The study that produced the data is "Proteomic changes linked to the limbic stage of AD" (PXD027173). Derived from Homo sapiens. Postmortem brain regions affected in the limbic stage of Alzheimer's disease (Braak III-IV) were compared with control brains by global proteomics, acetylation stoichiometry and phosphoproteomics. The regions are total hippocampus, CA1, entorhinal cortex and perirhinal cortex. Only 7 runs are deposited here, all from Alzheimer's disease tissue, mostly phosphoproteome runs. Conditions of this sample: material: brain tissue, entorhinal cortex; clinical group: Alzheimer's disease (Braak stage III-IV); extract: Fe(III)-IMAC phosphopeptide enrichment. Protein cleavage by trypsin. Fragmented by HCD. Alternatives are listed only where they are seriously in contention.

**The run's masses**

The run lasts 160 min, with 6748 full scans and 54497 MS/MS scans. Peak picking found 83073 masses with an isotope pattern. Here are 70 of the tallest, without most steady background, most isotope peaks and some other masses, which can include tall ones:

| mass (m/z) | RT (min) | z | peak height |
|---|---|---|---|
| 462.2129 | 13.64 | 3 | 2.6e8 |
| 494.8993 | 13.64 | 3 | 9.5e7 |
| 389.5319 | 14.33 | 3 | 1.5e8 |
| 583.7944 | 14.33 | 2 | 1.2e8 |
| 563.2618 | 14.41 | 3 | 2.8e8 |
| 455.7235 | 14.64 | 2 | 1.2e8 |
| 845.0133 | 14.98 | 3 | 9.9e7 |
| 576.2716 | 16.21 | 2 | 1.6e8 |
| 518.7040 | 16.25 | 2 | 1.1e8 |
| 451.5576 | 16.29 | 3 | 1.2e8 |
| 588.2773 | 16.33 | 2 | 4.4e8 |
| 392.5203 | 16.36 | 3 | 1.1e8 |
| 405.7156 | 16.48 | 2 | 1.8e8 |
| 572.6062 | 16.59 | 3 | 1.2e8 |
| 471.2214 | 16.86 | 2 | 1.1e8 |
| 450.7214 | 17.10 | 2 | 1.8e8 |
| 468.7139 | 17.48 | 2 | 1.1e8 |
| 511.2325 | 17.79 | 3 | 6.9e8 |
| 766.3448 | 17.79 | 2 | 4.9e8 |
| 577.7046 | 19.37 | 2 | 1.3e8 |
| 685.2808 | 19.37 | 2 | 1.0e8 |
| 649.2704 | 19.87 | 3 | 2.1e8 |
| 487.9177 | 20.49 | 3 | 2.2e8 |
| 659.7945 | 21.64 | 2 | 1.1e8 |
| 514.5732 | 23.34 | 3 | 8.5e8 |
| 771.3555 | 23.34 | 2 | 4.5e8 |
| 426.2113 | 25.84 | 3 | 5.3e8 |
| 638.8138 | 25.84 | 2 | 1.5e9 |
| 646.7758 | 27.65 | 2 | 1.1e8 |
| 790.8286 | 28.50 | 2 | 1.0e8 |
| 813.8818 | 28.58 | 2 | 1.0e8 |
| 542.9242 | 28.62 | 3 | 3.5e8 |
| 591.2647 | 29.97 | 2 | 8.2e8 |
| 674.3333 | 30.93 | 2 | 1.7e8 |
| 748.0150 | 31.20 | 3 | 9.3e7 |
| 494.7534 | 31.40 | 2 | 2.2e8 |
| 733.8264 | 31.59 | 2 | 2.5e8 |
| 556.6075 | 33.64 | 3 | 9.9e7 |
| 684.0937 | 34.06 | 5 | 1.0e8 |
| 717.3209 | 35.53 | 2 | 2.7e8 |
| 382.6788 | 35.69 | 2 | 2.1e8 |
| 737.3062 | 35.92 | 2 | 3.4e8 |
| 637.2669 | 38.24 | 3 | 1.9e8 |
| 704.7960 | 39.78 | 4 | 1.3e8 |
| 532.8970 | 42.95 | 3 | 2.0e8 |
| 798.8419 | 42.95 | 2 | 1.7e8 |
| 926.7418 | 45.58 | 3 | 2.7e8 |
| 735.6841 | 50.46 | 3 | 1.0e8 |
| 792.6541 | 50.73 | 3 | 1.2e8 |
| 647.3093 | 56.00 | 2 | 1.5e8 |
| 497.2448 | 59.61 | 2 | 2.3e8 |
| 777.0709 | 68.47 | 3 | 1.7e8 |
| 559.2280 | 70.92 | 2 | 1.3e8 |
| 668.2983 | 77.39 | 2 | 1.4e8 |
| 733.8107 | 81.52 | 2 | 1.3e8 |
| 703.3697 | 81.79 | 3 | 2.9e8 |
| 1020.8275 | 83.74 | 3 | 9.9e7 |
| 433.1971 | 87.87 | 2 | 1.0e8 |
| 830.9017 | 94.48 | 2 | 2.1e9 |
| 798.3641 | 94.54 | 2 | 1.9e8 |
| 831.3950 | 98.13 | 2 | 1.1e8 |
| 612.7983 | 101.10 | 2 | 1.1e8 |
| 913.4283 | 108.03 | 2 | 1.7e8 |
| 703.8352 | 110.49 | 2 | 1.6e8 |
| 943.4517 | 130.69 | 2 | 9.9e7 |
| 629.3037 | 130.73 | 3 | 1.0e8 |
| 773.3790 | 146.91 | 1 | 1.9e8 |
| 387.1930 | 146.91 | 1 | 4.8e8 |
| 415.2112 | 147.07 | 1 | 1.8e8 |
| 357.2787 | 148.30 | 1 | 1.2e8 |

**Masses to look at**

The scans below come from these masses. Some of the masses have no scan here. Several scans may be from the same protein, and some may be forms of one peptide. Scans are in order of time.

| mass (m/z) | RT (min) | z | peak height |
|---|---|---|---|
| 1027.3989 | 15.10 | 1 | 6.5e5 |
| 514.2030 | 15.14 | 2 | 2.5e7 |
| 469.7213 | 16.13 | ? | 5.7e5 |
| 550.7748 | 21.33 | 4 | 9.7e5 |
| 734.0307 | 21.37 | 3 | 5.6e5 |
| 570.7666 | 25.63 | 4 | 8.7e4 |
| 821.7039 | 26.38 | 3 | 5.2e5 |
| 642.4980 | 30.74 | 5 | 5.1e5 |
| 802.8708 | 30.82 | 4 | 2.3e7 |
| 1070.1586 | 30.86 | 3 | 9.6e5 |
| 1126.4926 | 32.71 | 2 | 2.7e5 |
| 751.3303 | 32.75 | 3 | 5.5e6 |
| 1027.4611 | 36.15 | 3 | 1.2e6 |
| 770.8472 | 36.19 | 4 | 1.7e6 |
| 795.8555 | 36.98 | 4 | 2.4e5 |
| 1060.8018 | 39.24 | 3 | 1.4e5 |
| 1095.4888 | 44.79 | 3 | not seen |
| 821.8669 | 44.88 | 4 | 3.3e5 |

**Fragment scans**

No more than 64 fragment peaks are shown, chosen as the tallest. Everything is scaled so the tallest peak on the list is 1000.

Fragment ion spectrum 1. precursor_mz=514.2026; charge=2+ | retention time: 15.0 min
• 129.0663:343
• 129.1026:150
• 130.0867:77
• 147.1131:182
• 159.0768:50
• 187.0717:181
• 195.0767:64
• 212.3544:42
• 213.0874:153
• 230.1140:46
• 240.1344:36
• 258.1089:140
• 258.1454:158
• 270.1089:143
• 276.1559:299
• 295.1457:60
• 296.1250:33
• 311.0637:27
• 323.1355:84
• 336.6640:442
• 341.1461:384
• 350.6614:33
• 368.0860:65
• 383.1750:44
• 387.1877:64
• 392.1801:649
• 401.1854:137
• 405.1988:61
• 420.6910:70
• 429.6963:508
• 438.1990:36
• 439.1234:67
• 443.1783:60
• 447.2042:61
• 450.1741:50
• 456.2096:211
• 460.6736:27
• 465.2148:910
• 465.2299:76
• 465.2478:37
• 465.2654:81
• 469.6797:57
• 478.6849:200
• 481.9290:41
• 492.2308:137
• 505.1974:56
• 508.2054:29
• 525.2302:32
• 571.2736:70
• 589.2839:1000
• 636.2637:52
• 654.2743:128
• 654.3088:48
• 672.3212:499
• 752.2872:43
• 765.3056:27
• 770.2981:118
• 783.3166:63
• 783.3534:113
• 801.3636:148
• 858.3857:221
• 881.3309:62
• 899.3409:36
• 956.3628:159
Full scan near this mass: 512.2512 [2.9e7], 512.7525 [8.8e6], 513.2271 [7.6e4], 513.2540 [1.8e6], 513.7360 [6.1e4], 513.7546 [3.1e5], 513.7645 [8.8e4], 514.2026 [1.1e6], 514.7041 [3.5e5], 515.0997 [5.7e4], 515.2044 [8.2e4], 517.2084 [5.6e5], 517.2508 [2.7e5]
Annotation: 147.1131 is y1 +K | 276.1559 is y2 +E | 405.1988 is y3 +E | 492.2308 is y4 +S | 589.2839 is y5 +P | 295.1457 is y5++ | 770.2981 is y6 +T(+79.97) | 899.3409 is y7 +E | 450.1741 is y7++ | 956.3628 is y8 +G | 478.6849 is y8++ | 129.0663 is b2 +AG | 258.1089 is b3 +E | 439.1234 is b4 +T(+79.97) | 129.1026 is y1-H2O | 130.0867 is y1-NH3 | 258.1454 is y2-H2O | 387.1877 is y3-H2O | 571.2736 is y5-H2O | 672.3212 is y6-H3PO4 | 752.2872 is y6-H2O | 336.6640 is y6-H3PO4++ | 801.3636 is y7-H3PO4 | 881.3309 is y7-H2O | 401.1854 is y7-H3PO4++ | 858.3857 is y8-H3PO4 | 429.6963 is y8-H3PO4++ | 469.6797 is y8-H2O++ | 341.1461 is b4-H3PO4 | 438.1990 is b5-H3PO4 | 525.2302 is b6-H3PO4 | 654.2743 is b7-H3PO4 | 783.3166 is b8-H3PO4 | 230.1140 is a3 | 465.2148 is p-H3PO4++ | 505.1974 is p-H2O++ | 159.0768 is internal-GE-CO | 187.0717 is internal-GE | 311.0637 is internal-ET(+79.97) | 368.0860 is internal-GET(+79.97) | 443.1783 is internal-PSEE
Putative peptide: AGET(+79.97)PSEEK 0.99
From: Neuromodulin (GAP43, P17677)

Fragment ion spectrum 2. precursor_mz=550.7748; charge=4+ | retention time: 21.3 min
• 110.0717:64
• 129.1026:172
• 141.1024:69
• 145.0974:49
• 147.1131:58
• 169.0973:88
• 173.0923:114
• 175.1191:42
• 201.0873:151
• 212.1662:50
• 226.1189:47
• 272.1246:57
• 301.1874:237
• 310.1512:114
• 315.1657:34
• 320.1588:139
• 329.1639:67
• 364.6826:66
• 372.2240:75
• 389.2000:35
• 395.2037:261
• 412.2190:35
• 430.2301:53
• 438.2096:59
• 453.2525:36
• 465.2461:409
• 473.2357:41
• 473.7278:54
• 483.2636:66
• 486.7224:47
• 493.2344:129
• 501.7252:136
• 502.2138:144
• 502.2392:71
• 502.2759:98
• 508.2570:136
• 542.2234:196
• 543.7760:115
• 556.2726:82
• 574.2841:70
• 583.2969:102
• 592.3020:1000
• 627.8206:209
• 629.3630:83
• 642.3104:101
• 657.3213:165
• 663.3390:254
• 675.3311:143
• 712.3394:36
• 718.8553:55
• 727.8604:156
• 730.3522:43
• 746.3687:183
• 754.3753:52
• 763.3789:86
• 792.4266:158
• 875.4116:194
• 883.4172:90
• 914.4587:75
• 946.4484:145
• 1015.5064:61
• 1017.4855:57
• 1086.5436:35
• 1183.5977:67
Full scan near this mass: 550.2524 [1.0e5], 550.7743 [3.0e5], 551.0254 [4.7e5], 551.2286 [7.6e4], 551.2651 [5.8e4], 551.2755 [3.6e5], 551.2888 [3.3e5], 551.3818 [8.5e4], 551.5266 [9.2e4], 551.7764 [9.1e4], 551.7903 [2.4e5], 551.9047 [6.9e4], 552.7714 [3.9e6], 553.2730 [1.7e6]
Annotation: 147.1131 is y1 +K | 301.1874 is y3 +PG | 430.2301 is y4 +E | 642.3104 is y6 +PD | 914.4587 is y9 +GSK | 1015.5064 is y10 +T | 508.2570 is y10++ | 1086.5436 is y11 +A | 543.7760 is y11++ | 1183.5977 is y12 +P | 592.3020 is y12++ | 395.2037 is y12+++ | 627.8206 is y13++ +A | 663.3390 is y14++ +A | 727.8604 is y15++ +E | 763.3789 is y16++ +A | 315.1657 is b3 +KGE | 473.2357 is b5 +GT | 574.2841 is b6 +T | 675.3311 is b7 +T | 746.3687 is b8 +A | 875.4116 is b9 +E | 438.2096 is b9++ | 946.4484 is b10 +A | 473.7278 is b10++ | 1017.4855 is b11 +A | 129.1026 is y1-H2O | 412.2190 is y4-H2O | 583.2969 is y12-H2O++ | 718.8553 is y15-H2O++ | 754.3753 is y16-H2O++ | 169.0973 is b2-NH3 | 556.2726 is b6-H2O | 657.3213 is b7-H2O | 329.1639 is b7-H2O++ | 364.6826 is b8-H2O++ | 145.0974 is internal-TA-CO | 173.0923 is internal-TA | 201.0873 is internal-AE | 272.1246 is internal-AEA
Putative peptide: KGEGTTTAEAAPATGSKPDEPGK 0.99
From: Neuromodulin (GAP43, P17677)

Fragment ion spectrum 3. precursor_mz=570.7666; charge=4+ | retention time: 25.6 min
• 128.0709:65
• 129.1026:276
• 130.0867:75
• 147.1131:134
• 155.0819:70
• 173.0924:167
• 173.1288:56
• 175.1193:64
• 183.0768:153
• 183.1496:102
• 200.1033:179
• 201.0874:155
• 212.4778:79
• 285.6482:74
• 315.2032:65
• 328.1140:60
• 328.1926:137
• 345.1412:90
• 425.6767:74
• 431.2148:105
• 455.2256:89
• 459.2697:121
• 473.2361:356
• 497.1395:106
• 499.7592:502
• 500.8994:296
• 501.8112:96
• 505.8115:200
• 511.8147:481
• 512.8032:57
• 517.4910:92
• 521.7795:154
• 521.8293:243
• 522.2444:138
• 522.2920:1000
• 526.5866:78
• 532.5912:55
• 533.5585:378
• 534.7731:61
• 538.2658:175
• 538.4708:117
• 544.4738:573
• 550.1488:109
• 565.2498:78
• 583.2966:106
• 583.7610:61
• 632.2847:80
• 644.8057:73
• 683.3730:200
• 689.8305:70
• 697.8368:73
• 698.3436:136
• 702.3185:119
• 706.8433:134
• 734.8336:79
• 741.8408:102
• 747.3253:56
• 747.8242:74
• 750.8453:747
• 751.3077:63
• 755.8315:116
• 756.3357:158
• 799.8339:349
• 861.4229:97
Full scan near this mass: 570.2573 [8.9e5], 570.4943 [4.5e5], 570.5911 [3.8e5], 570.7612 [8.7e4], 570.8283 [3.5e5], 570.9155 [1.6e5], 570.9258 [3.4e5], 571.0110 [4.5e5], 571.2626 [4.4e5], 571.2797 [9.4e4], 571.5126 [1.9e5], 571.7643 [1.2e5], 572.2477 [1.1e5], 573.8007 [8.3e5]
Annotation: 147.1131 is y1 +K | 583.7610 is y11++ | 632.2847 is y12++ +P | 473.2361 is b5 | 755.8315 is b16++ | 129.1026 is y1-H2O | 130.0867 is y1-NH3 | 534.7731 is y11-H3PO4++ | 583.2966 is y12-H3PO4++ | 455.2256 is b5-H2O | 706.8433 is b16-H3PO4++ | 756.3357 is b16++ isotope
Putative peptide: KGEGTTTAEAAPAT(+79.97)GSKPDEPGK 0.30; or KGEGTTTAEAAPATGS(+79.97)KPDEPGK 0.30
Same sequence; the site is what is uncertain.
From: Neuromodulin (GAP43, P17677), if the peptide is right

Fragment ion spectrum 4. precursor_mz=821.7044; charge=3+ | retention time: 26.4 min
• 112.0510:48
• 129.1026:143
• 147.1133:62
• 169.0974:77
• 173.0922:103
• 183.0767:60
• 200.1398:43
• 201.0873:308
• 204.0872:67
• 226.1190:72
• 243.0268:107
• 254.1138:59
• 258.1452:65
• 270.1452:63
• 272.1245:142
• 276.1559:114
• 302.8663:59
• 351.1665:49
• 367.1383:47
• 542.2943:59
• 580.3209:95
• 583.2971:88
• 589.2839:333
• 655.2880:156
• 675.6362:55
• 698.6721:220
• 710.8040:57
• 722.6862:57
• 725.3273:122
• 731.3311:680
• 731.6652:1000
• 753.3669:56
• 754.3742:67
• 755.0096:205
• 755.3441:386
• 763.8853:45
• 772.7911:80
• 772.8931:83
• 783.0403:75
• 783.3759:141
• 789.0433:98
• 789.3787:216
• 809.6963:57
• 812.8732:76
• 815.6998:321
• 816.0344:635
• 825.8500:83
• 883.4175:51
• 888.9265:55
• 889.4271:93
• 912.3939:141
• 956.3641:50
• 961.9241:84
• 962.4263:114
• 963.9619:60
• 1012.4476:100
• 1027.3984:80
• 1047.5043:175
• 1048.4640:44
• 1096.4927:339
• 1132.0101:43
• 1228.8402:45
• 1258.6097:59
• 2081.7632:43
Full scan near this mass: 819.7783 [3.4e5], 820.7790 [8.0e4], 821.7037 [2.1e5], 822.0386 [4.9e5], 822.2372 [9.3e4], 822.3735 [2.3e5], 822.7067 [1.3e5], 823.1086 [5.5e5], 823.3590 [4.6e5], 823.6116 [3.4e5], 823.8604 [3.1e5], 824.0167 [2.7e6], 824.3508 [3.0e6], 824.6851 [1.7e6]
Relative to scan 1, this peptide measures about 1435.70 Da heavier. Recurring here: that scan's y1, y2, y5 and y8.
Annotation: 147.1133 is y1 +K | 276.1559 is y2 +E | 589.2839 is y5 +PSE | 956.3641 is y8 +GET(+79.97) | 1027.3984 is y9 +A | 655.2880 is y12++ +PGK | 825.8500 is y15++ +PDE | 961.9241 is y18++ +GSK | 1012.4476 is y19++ +T | 1096.4927 is y21++ +PA | 731.3311 is y21+++ | 1132.0101 is y22++ +A | 755.0096 is y22+++ | 201.0873 is b2 +EA | 272.1245 is b3 +A | 754.3742 is b16++ | 129.1026 is y1-H2O | 258.1452 is y2-H2O | 710.8040 is y13-H2O++ | 1047.5043 is y21-H3PO4++ | 183.0767 is b2-H2O | 254.1138 is b3-H2O | 351.1665 is b4-H2O | 888.9265 is b19-H3PO4++ | 173.0922 is a2 | 789.0433 is p-H3PO4+++ | 815.6998 is p-H2O+++ | 816.0344 is p-NH3+++ | 169.0974 is internal-AP | 200.1398 is internal-KA | 270.1452 is internal-PAT | 542.2943 is internal-PATGSK | 731.6652 is y21+++ isotope | 755.3441 is y22+++ isotope | 789.3787 is p-H3PO4+++ isotope | 889.4271 is b19-H3PO4++ isotope | 962.4263 is y18++ isotope
Putative peptide: EAAPATGSKPDEPGKAGET(+79.97)PSEEK 0.90
From: Neuromodulin (GAP43, P17677)

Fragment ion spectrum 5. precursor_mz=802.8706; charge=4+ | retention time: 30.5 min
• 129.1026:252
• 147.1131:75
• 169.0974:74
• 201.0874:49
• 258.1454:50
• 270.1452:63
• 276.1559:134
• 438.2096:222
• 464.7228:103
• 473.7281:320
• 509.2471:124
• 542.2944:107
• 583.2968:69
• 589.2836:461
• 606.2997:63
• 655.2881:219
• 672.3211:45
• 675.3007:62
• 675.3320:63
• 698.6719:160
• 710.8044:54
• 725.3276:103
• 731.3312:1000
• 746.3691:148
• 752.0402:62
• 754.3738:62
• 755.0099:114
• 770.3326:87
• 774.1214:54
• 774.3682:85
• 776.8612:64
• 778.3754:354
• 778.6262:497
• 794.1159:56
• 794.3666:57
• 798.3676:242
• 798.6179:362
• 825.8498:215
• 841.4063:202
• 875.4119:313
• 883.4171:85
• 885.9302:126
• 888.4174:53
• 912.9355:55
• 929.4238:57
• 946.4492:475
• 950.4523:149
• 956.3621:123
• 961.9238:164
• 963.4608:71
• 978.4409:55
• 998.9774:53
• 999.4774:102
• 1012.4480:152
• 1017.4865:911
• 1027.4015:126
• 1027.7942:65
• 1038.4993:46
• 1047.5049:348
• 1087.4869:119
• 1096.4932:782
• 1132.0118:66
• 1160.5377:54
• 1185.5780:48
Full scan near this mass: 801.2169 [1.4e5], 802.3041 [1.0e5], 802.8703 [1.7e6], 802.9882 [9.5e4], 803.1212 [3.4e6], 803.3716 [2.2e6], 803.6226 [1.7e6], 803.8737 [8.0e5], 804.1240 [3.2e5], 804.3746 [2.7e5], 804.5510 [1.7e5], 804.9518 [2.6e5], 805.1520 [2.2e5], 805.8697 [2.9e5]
Compared with scan 4, the neutral mass is about 745.36 Da heavier. Recurring here: scan 4's y12++, y15++, y18++, y19++, y21++, y21+++, y22++ and y22+++. Shifted by that mass: scan 4's b2 to 946.4492 (b10 here), b3 to 1017.4865 (b11 here).
Annotation: 147.1131 is y1 +K | 276.1559 is y2 +E | 589.2836 is y5 +PSE | 956.3621 is y8 +GET(+79.97) | 1027.4015 is y9 +A | 655.2881 is y12++ +PGK | 825.8498 is y15++ +PDE | 961.9238 is y18++ +GSK | 1012.4480 is y19++ +T | 675.3007 is y19+++ | 1096.4932 is y21++ +PA | 731.3312 is y21+++ | 1132.0118 is y22++ +A | 755.0099 is y22+++ | 675.3320 is b7 | 746.3691 is b8 +A | 875.4119 is b9 +E | 438.2096 is b9++ | 946.4492 is b10 +A | 473.7281 is b10++ | 1017.4865 is b11 +A | 509.2471 is b11++ | 1185.5780 is b13 +PA | 672.3211 is b15++ +TG | 885.9302 is b19++ | 950.4523 is b20++ +E | 998.9774 is b21++ +P | 978.4409 is b30+++ | 129.1026 is y1-H2O | 258.1454 is y2-H2O | 606.2997 is y12-H3PO4++ | 710.8044 is y13-H2O++ | 776.8612 is y15-H3PO4++ | 912.9355 is y18-H3PO4++ | 963.4608 is y19-H3PO4++ | 1047.5049 is y21-H3PO4++ | 1087.4869 is y21-H2O++ | 169.0974 is b2-NH3 | 929.4238 is b10-NH3 | 464.7228 is b10-H2O++ | 999.4774 is b11-H2O | 778.3754 is p-H3PO4++++ | 798.3676 is p-H2O++++ | 798.6179 is p-NH3++++ | 201.0874 is internal-AE | 270.1452 is internal-PAT | 542.2944 is internal-PATGSK | 778.6262 is p-H3PO4++++ isotope
Putative peptide: KGEGTTTAEAAPATGSKPDEPGKAGET(+79.97)PSEEK 0.99
From: Neuromodulin (GAP43, P17677)

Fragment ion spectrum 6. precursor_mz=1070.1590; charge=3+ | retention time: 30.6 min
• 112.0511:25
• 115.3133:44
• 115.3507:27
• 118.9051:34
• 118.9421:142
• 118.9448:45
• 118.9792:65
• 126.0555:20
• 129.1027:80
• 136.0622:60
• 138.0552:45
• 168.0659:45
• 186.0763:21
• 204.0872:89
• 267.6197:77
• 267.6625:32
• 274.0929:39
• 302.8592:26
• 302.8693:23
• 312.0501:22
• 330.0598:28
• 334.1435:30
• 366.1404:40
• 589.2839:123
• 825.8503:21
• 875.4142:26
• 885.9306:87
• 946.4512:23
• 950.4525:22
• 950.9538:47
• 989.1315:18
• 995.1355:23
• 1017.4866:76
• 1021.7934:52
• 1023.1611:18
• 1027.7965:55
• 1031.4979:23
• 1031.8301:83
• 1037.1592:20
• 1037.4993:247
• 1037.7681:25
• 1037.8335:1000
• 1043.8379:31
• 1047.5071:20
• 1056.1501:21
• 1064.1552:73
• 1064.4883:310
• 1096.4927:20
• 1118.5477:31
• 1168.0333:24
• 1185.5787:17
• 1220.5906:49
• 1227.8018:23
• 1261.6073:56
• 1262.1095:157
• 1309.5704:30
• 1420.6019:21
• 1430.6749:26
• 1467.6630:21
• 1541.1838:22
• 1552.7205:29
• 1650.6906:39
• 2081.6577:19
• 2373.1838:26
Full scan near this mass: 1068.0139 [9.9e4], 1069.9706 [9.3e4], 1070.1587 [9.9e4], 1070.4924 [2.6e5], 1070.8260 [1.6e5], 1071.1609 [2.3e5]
The same neutral mass as scan 5, at another charge and at about the same time. Recurring here: scan 5's b10, b11, b13, b19++, b20++, y5, y15++ and y21++.
Annotation: 589.2839 is y5 | 1309.5704 is y12 | 1650.6906 is y15 +PDE | 825.8503 is y15++ | 1096.4927 is y21++ | 875.4142 is b9 | 946.4512 is b10 +A | 1017.4866 is b11 +A | 1185.5787 is b13 +PA | 1430.6749 is b16 +TGS | 885.9306 is b19++ +KPD | 950.4525 is b20++ +E | 129.1027 is y1-H2O | 1420.6019 is y13-H2O | 1552.7205 is y15-H3PO4 | 1047.5071 is y21-H3PO4++ | 1118.5477 is b24-NH3++ | 1261.6073 is b27-H3PO4++ | 1037.4993 is p-H3PO4+++ | 1064.1552 is p-H2O+++ | 1064.4883 is p-NH3+++ | 950.9538 is b20++ isotope | 1262.1095 is b27-H3PO4++ isotope
Putative peptide: KGEGTTTAEAAPATGSKPDEPGKAGET(+79.97)PSEEK 0.90
From: Neuromodulin (GAP43, P17677)

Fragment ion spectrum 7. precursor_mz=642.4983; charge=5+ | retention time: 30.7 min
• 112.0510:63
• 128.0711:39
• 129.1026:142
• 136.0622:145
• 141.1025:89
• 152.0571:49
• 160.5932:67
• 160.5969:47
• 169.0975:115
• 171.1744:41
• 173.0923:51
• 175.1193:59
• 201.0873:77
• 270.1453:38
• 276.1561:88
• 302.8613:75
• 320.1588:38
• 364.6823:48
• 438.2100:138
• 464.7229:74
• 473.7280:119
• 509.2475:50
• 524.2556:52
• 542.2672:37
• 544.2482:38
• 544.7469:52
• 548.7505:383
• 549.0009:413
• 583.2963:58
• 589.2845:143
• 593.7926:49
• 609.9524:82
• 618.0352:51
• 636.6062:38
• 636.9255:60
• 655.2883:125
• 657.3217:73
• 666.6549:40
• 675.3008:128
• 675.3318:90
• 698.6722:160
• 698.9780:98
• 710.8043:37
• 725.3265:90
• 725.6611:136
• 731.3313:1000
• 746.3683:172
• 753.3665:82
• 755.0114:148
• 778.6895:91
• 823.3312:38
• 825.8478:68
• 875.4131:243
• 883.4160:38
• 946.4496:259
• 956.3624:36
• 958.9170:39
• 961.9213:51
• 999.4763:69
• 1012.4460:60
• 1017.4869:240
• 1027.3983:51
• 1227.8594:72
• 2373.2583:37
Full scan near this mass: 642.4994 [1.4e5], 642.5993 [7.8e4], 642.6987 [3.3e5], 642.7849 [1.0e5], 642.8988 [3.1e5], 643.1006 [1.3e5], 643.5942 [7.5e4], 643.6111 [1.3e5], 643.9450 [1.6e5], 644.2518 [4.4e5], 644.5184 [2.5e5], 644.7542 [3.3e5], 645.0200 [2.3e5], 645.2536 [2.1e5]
The same neutral mass as scan 6, in a different charge state and at about the same time. The peaks in common include that scan's b9, b10, b11, y5 and y15++.
Annotation: 276.1561 is y2 +EK | 589.2845 is y5 +PSE | 956.3624 is y8 +GET(+79.97) | 1027.3983 is y9 +A | 655.2883 is y12++ +PGK | 825.8478 is y15++ +PDE | 961.9213 is y18++ +GSK | 1012.4460 is y19++ +T | 675.3008 is y19+++ | 698.9780 is y20+++ +A | 731.3313 is y21+++ +P | 755.0114 is y22+++ +A | 778.6895 is y23+++ +A | 675.3318 is b7 | 746.3683 is b8 +A | 875.4131 is b9 +E | 438.2100 is b9++ | 946.4496 is b10 +A | 473.7280 is b10++ | 1017.4869 is b11 +A | 509.2475 is b11++ | 129.1026 is y1-H2O | 710.8043 is y13-H2O++ | 169.0975 is b2-NH3 | 657.3217 is b7-H2O | 364.6823 is b8-H2O++ | 464.7229 is b10-H2O++ | 999.4763 is b11-H2O | 173.0923 is internal-TA | 201.0873 is internal-AE | 270.1453 is internal-PAT
Putative peptide: KGEGTTTAEAAPATGSKPDEPGKAGET(+79.97)PSEEK 0.90
From: Neuromodulin (GAP43, P17677)

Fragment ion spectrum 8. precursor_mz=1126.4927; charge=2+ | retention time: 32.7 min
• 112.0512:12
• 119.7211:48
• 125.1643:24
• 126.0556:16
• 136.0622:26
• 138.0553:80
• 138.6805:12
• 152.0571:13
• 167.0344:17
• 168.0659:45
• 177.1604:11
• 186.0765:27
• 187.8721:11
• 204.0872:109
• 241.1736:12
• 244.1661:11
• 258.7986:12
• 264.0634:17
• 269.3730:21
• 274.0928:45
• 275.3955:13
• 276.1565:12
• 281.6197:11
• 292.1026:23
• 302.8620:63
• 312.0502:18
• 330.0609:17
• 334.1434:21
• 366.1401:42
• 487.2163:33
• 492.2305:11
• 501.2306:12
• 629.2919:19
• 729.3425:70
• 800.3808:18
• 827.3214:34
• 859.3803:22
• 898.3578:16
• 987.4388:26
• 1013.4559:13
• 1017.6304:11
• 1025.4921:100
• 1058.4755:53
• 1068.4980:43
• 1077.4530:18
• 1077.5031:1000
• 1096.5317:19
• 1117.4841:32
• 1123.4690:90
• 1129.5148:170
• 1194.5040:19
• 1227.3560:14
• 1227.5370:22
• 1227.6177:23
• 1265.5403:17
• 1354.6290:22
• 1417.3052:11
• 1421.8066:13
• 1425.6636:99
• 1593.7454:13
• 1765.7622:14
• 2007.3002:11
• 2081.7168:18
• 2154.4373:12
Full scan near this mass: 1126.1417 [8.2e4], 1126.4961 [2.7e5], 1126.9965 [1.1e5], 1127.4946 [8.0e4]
Annotation: 276.1565 is y2 +EK | 492.2305 is y4 +SE | 827.3214 is y7 +PAS(+79.97) | 898.3578 is y8 +A | 1123.4690 is y10 +PQ | 1194.5040 is y11 +A | 1265.5403 is y12 +A | 1765.7622 is y17 | 487.2163 is b5 | 629.2919 is b7 +AA | 859.3803 is b9 +TE | 987.4388 is b10 +Q | 1058.4755 is b11 +A | 1129.5148 is b12 +A | 1354.6290 is b14 +PQ | 1425.6636 is b15 +A | 1593.7454 is b17 +PA | 729.3425 is y7-H3PO4 | 800.3808 is y8-H3PO4 | 1025.4921 is y10-H3PO4 | 1096.5317 is y11-H3PO4 | 1013.4559 is y21-H3PO4++ | 1077.5031 is p-H3PO4++ | 1117.4841 is p-H2O++
Putative peptide: KGEGDAATEQAAPQAPAS(+79.97)SEEK 0.90; or KGEGDAATEQAAPQAPASS(+79.97)EEK 0.05
Same sequence; the site is what is uncertain.
From: Neuromodulin (GAP43, P17677)

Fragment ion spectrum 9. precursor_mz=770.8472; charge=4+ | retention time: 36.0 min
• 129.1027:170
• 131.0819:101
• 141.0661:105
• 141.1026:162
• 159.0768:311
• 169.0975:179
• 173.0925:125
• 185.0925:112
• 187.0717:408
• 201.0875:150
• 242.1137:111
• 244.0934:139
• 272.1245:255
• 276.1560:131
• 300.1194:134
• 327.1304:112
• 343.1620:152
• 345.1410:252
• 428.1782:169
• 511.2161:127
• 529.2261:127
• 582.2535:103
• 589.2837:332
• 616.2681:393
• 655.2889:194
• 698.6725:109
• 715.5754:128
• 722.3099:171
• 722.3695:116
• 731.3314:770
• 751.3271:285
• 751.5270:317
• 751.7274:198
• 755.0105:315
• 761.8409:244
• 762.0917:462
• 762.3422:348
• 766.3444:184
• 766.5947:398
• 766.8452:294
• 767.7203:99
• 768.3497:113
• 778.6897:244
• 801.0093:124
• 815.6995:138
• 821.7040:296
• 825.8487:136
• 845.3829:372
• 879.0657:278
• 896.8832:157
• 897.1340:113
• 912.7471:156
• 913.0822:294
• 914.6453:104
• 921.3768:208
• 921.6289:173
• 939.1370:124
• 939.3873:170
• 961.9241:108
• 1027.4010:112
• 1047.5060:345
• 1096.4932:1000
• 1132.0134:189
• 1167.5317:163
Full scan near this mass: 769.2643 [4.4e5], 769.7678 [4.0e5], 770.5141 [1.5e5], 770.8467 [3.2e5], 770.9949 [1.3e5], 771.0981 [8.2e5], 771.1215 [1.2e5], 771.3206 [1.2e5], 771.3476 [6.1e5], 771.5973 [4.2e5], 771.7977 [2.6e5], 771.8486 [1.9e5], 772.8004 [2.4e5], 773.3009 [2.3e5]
Relative to scan 5, this peptide measures about 128.09 Da lighter. Shared peaks include scan 5's y9, y12++, y15++, y18++, y21++, y21+++, y22++ and y22+++.
Annotation: 276.1560 is y2 +EK | 589.2837 is y5 +PSE | 1027.4010 is y9 | 655.2889 is y12++ +PGK | 825.8487 is y15++ +PDE | 961.9241 is y18++ +GSK | 1096.4932 is y21++ +PAT | 731.3314 is y21+++ | 1132.0134 is y22++ +A | 755.0105 is y22+++ | 1167.5317 is y23++ +A | 778.6897 is y23+++ | 821.7040 is y24+++ +E | 845.3829 is y25+++ +A | 879.0657 is y26+++ +T | 912.7471 is y27+++ +T | 187.0717 is b2 +GE | 244.0934 is b3 +G | 345.1410 is b4 +T | 129.1027 is y1-H2O | 1047.5060 is y21-H3PO4++ | 327.1304 is b4-H2O | 428.1782 is b5-H2O | 529.2261 is b6-H2O | 159.0768 is a2 | 766.3444 is p-H2O++++ | 766.5947 is p-NH3++++ | 141.1026 is internal-AP-CO | 169.0975 is internal-AP | 173.0925 is internal-TA | 185.0925 is internal-PS | 201.0875 is internal-AE | 272.1245 is internal-AEA | 343.1620 is internal-AEAA | 766.8452 is p-NH3++++ isotope | 913.0822 is y27+++ isotope
Putative peptide: GEGTTTAEAAPATGSKPDEPGKAGET(+79.97)PSEEK 0.98
From: Neuromodulin (GAP43, P17677)

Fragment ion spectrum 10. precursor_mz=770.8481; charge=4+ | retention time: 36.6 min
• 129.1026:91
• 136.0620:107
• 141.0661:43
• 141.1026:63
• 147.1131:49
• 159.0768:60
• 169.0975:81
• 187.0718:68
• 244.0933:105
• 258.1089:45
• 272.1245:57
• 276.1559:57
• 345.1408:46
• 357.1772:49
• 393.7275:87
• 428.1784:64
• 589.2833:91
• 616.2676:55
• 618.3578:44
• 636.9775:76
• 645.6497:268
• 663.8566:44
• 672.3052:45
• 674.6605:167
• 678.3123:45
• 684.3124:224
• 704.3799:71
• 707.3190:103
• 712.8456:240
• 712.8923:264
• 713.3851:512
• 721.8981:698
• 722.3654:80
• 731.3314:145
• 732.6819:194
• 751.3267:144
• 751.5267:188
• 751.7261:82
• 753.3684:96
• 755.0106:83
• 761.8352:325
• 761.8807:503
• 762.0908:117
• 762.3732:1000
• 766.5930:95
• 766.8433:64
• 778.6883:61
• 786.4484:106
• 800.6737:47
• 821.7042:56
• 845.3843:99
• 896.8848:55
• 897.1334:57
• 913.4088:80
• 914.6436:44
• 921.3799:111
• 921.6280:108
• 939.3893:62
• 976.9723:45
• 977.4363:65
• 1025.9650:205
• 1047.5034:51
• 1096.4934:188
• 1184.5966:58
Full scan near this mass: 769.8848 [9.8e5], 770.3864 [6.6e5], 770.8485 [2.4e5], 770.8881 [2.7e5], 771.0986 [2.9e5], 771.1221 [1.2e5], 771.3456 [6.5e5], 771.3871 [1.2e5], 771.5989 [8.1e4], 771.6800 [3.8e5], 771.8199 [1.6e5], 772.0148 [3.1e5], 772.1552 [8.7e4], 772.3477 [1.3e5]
The same precursor as scan 9. The peaks in common include scan 9's y2, y5, y21++, y21+++, y22+++, y23+++, y24+++ and y25+++.
Annotation: 147.1131 is y1 +K | 276.1559 is y2 +E | 589.2833 is y5 +PSE | 1096.4934 is y21++ | 731.3314 is y21+++ | 755.0106 is y22+++ +A | 778.6883 is y23+++ +A | 821.7042 is y24+++ +E | 845.3843 is y25+++ +A | 187.0718 is b2 +GE | 244.0933 is b3 +G | 345.1408 is b4 +T | 129.1026 is y1-H2O | 1047.5034 is y21-H3PO4++ | 428.1784 is b5-H2O | 159.0768 is a2 | 766.5930 is p-NH3++++ | 766.8433 is p-NH3++++ isotope
Putative peptide: GEGTTTAEAAPATGSKPDEPGKAGET(+79.97)PSEEK 0.60; or GEGTTTAEAAPATGS(+79.97)KPDEPGKAGETPSEEK 0.20; or GEGTTTAEAAPAT(+79.97)GSKPDEPGKAGETPSEEK 0.10
Same sequence; the site is what is uncertain.
From: Neuromodulin (GAP43, P17677)

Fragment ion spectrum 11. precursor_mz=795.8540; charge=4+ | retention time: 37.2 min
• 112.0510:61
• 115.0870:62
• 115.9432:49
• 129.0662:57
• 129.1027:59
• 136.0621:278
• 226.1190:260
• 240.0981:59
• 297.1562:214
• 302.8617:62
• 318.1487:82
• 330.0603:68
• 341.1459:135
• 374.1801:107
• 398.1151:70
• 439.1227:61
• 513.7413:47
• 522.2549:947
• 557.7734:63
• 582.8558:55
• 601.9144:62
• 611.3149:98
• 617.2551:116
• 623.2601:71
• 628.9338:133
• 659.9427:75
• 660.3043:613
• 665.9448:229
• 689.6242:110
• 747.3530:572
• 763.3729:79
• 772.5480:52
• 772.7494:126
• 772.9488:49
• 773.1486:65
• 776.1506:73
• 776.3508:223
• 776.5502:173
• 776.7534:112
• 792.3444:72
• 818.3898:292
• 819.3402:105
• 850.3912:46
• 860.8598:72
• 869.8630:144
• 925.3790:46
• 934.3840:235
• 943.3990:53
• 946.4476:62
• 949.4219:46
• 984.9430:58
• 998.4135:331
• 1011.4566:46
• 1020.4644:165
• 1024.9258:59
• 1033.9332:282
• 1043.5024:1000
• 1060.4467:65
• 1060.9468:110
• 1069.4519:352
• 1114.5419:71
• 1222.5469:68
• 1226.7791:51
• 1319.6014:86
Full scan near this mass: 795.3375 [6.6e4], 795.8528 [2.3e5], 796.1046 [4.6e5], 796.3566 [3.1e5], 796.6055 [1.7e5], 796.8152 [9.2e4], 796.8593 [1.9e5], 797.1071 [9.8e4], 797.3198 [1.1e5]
Annotation: 747.3530 is y7 | 374.1801 is y7++ | 818.3898 is y8 +A | 946.4476 is y9 +Q | 1043.5024 is y10 +P | 522.2549 is y10++ | 1114.5419 is y11 +A | 557.7734 is y11++ | 129.0662 is b2 +AG | 439.1227 is b4 +ET(+79.97) | 819.3402 is b16++ | 869.8630 is b17++ +T | 934.3840 is b18++ +E | 623.2601 is b18+++ | 998.4135 is b19++ +Q | 665.9448 is b19+++ | 1033.9332 is b20++ +A | 689.6242 is b20+++ | 1069.4519 is b21++ +A | 129.1027 is y1-H2O | 513.7413 is y10-NH3++ | 240.0981 is b3-H2O | 341.1459 is b4-H3PO4 | 860.8598 is b17-H2O++ | 925.3790 is b18-H2O++ | 949.4219 is b19-H3PO4++ | 984.9430 is b20-H3PO4++ | 1024.9258 is b20-H2O++ | 1020.4644 is b21-H3PO4++ | 1060.4467 is b21-H2O++ | 1060.9468 is b21-NH3++ | 226.1190 is internal-PQ | 297.1562 is internal-APQ
Putative peptide: AGET(+79.97)PSEEKKGEGDAATEQAAPQAPASSEEK 0.85
From: Neuromodulin (GAP43, P17677)

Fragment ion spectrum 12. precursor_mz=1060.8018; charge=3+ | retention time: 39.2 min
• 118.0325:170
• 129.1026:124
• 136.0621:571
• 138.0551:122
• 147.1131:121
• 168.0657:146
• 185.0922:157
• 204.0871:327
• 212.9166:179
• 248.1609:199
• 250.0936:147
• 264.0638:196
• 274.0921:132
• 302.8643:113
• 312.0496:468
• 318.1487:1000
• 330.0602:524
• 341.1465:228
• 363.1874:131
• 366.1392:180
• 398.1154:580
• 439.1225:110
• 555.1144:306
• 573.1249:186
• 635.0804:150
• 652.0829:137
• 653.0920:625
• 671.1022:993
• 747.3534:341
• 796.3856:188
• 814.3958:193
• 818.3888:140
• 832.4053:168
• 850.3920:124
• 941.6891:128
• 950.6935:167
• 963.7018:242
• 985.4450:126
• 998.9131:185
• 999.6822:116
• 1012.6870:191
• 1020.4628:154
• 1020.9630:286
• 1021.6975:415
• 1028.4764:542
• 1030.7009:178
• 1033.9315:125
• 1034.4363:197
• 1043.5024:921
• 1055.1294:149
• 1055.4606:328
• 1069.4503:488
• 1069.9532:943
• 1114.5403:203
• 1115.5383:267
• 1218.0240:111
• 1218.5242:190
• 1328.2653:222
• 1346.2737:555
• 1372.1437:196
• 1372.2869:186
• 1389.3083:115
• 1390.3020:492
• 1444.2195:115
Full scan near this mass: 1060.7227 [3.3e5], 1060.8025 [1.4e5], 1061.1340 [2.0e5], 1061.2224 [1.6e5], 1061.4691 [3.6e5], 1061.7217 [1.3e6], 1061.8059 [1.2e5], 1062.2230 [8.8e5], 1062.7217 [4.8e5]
Same neutral mass as scan 11, in a different charge state, but 2 min later. The peaks in common include that scan's b4, b20++, b21++, y7, y8, y10 and y11.
Annotation: 147.1131 is y1 +K | 747.3534 is y7 | 818.3888 is y8 +A | 1043.5024 is y10 +PQ | 1114.5403 is y11 +A | 439.1225 is b4 | 1033.9315 is b20++ | 1069.4503 is b21++ +A | 129.1026 is y1-H2O | 985.4450 is y20-NH3++ | 341.1465 is b4-H3PO4 | 1020.4628 is b21-H3PO4++ | 1055.1294 is p-NH3+++ | 1020.9630 is b21-H3PO4++ isotope | 1034.4363 is b20++ isotope | 1055.4606 is p-NH3+++ isotope | 1069.9532 is b21++ isotope | 1115.5383 is y11 isotope
Putative peptide: AGET(+79.97)PSEEKKGEGDAATEQAAPQAPASSEEK 0.60
From: Neuromodulin (GAP43, P17677), if the peptide is right

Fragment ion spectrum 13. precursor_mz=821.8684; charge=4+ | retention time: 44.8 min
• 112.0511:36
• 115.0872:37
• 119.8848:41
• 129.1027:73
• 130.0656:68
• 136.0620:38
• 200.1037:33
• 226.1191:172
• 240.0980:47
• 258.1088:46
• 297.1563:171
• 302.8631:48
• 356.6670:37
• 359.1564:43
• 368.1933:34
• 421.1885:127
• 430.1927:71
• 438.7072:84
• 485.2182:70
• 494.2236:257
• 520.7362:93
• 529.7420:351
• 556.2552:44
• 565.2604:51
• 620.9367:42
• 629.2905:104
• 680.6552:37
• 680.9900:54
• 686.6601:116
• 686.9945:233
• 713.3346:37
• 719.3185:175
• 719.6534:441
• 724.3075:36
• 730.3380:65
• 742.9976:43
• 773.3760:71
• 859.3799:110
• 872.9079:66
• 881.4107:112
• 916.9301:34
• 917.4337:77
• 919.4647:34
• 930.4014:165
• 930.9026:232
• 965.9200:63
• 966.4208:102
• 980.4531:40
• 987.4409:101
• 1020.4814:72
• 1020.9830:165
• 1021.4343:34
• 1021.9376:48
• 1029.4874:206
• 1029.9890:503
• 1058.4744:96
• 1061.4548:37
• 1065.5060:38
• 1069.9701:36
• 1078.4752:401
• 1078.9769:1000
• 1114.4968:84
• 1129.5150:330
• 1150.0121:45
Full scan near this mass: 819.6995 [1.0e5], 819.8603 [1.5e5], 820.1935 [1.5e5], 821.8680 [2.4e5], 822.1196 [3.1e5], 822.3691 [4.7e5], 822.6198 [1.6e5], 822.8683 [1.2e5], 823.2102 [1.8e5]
Annotation: 980.4531 is y10 | 930.4014 is y18++ | 965.9200 is y19++ +A | 1078.4752 is y21++ +PQ | 719.3185 is y21+++ | 742.9976 is y22+++ +A | 629.2905 is b7 | 730.3380 is b8 +T | 859.3799 is b9 +E | 430.1927 is b9++ | 987.4409 is b10 +Q | 494.2236 is b10++ | 1058.4744 is b11 +A | 529.7420 is b11++ | 1129.5150 is b12 +A | 565.2604 is b12++ | 713.3346 is b15++ +PQA | 129.1027 is y1-H2O | 881.4107 is y18-H3PO4++ | 916.9301 is y19-H3PO4++ | 1021.4343 is y20-NH3++ | 1029.4874 is y21-H3PO4++ | 1069.9701 is y21-NH3++ | 297.1563 is b3-H2O | 356.6670 is b8-H2O++ | 421.1885 is b9-H2O++ | 485.2182 is b10-H2O++ | 520.7362 is b11-H2O++ | 556.2552 is b12-H2O++ | 200.1037 is internal-QA | 226.1191 is internal-PQ | 240.0980 is internal-EQ-H2O | 258.1088 is internal-EQ | 359.1564 is internal-TEQ | 368.1933 is internal-QAAP | 719.6534 is y21+++ isotope | 930.9026 is y18++ isotope | 966.4208 is y19++ isotope | 1021.9376 is y20-NH3++ isotope | 1078.9769 is y21++ isotope
Putative peptide: KGEGDAATEQAAPQAPAS(+79.97)SEEKAGSAETESATK 0.25; or KGEGDAATEQAAPQAPASS(+79.97)EEKAGSAETESATK 0.25; or KGEGDAATEQAAPQAPASSEEKAGSAETES(+79.97)ATK 0.10; or KGEGDAATEQAAPQAPASSEEKAGSAETESAT(+79.97)K 0.10
Same sequence; the site is what is uncertain.
From: Neuromodulin (GAP43, P17677), if the peptide is right

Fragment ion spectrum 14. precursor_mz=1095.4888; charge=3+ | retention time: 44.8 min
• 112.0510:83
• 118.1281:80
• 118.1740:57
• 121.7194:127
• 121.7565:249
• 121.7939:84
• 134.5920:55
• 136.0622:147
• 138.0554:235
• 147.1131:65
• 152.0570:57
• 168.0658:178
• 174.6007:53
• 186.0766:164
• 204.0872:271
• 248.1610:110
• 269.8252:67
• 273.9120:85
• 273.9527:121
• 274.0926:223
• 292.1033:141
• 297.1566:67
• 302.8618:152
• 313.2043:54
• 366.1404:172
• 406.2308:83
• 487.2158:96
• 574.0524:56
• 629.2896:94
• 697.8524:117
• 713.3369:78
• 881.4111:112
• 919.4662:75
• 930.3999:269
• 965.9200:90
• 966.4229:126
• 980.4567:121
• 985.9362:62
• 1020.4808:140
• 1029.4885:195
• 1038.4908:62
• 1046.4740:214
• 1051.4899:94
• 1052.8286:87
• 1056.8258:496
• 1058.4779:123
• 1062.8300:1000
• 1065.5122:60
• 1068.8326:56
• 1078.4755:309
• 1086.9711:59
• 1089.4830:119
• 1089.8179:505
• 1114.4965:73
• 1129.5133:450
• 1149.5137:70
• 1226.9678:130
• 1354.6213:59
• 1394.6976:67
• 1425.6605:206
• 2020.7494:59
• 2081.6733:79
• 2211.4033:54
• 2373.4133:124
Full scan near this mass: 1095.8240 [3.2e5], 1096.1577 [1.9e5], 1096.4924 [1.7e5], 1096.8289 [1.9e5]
Annotation: 147.1131 is y1 +K | 248.1610 is y2 +T | 406.2308 is y4 +SA | 980.4567 is y10 | 1051.4899 is y11 +A | 930.3999 is y18++ | 965.9200 is y19++ +A | 1078.4755 is y21++ +PQ | 1149.5137 is y23++ +AA | 487.2158 is b5 | 629.2896 is b7 +AA | 1058.4779 is b11 | 1129.5133 is b12 +A | 1354.6213 is b14 +PQ | 1425.6605 is b15 +A | 713.3369 is b15++ | 881.4111 is y18-H3PO4++ | 1029.4885 is y21-H3PO4++ | 297.1566 is b3-H2O | 1062.8300 is p-H3PO4+++ | 1089.4830 is p-H2O+++ | 1089.8179 is p-NH3+++ | 966.4229 is y19++ isotope
Putative peptide: KGEGDAATEQAAPQAPASS(+79.97)EEKAGSAETESATK 0.45; or KGEGDAATEQAAPQAPAS(+79.97)SEEKAGSAETESATK 0.40
Same sequence; the site is what is uncertain.
From: Neuromodulin (GAP43, P17677)

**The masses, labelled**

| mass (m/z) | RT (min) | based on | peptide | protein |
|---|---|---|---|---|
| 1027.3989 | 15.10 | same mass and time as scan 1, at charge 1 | AGET(+79.97)PSEEK | GAP43 |
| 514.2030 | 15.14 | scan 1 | AGET(+79.97)PSEEK | GAP43 |
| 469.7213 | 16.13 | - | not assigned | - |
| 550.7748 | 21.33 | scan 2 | KGEGTTTAEAAPATGSKPDEPGK | GAP43 |
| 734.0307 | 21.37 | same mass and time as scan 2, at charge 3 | KGEGTTTAEAAPATGSKPDEPGK | GAP43 |
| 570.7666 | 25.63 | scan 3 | KGEGTTTAEAAPAT(+79.97)GSKPDEPGK (only a guess) | GAP43, if the peptide is right |
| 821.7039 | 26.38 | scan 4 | EAAPATGSKPDEPGKAGET(+79.97)PSEEK | GAP43 |
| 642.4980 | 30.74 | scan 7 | KGEGTTTAEAAPATGSKPDEPGKAGET(+79.97)PSEEK | GAP43 |
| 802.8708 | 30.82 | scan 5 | KGEGTTTAEAAPATGSKPDEPGKAGET(+79.97)PSEEK | GAP43 |
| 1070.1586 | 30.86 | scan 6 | KGEGTTTAEAAPATGSKPDEPGKAGET(+79.97)PSEEK | GAP43 |
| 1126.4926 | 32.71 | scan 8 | KGEGDAATEQAAPQAPAS(+79.97)SEEK (site uncertain) | GAP43 |
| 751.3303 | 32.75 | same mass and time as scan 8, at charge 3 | KGEGDAATEQAAPQAPAS(+79.97)SEEK (site uncertain) | GAP43 |
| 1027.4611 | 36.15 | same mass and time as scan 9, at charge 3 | GEGTTTAEAAPATGSKPDEPGKAGET(+79.97)PSEEK | GAP43 |
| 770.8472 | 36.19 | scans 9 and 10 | GEGTTTAEAAPATGSKPDEPGKAGET(+79.97)PSEEK | GAP43 |
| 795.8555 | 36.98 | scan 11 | AGET(+79.97)PSEEKKGEGDAATEQAAPQAPASSEEK | GAP43 |
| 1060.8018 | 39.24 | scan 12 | AGET(+79.97)PSEEKKGEGDAATEQAAPQAPASSEEK (uncertain) | GAP43, if the peptide is right |
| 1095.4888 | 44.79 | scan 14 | KGEGDAATEQAAPQAPASS(+79.97)EEKAGSAETESATK (site uncertain) | GAP43 |
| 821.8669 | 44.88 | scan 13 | KGEGDAATEQAAPQAPAS(+79.97)SEEKAGSAETESATK (only a guess) | GAP43, if the peptide is right |

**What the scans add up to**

- Scans 1, 2, 4, 5, 6, 7, 8, 9, 10, 11 and 14: 8 peptides of Neuromodulin (GAP43, P17677). These scans cover residues 81-145 of its 238 residues. Scans 3, 12 and 13 may belong here too.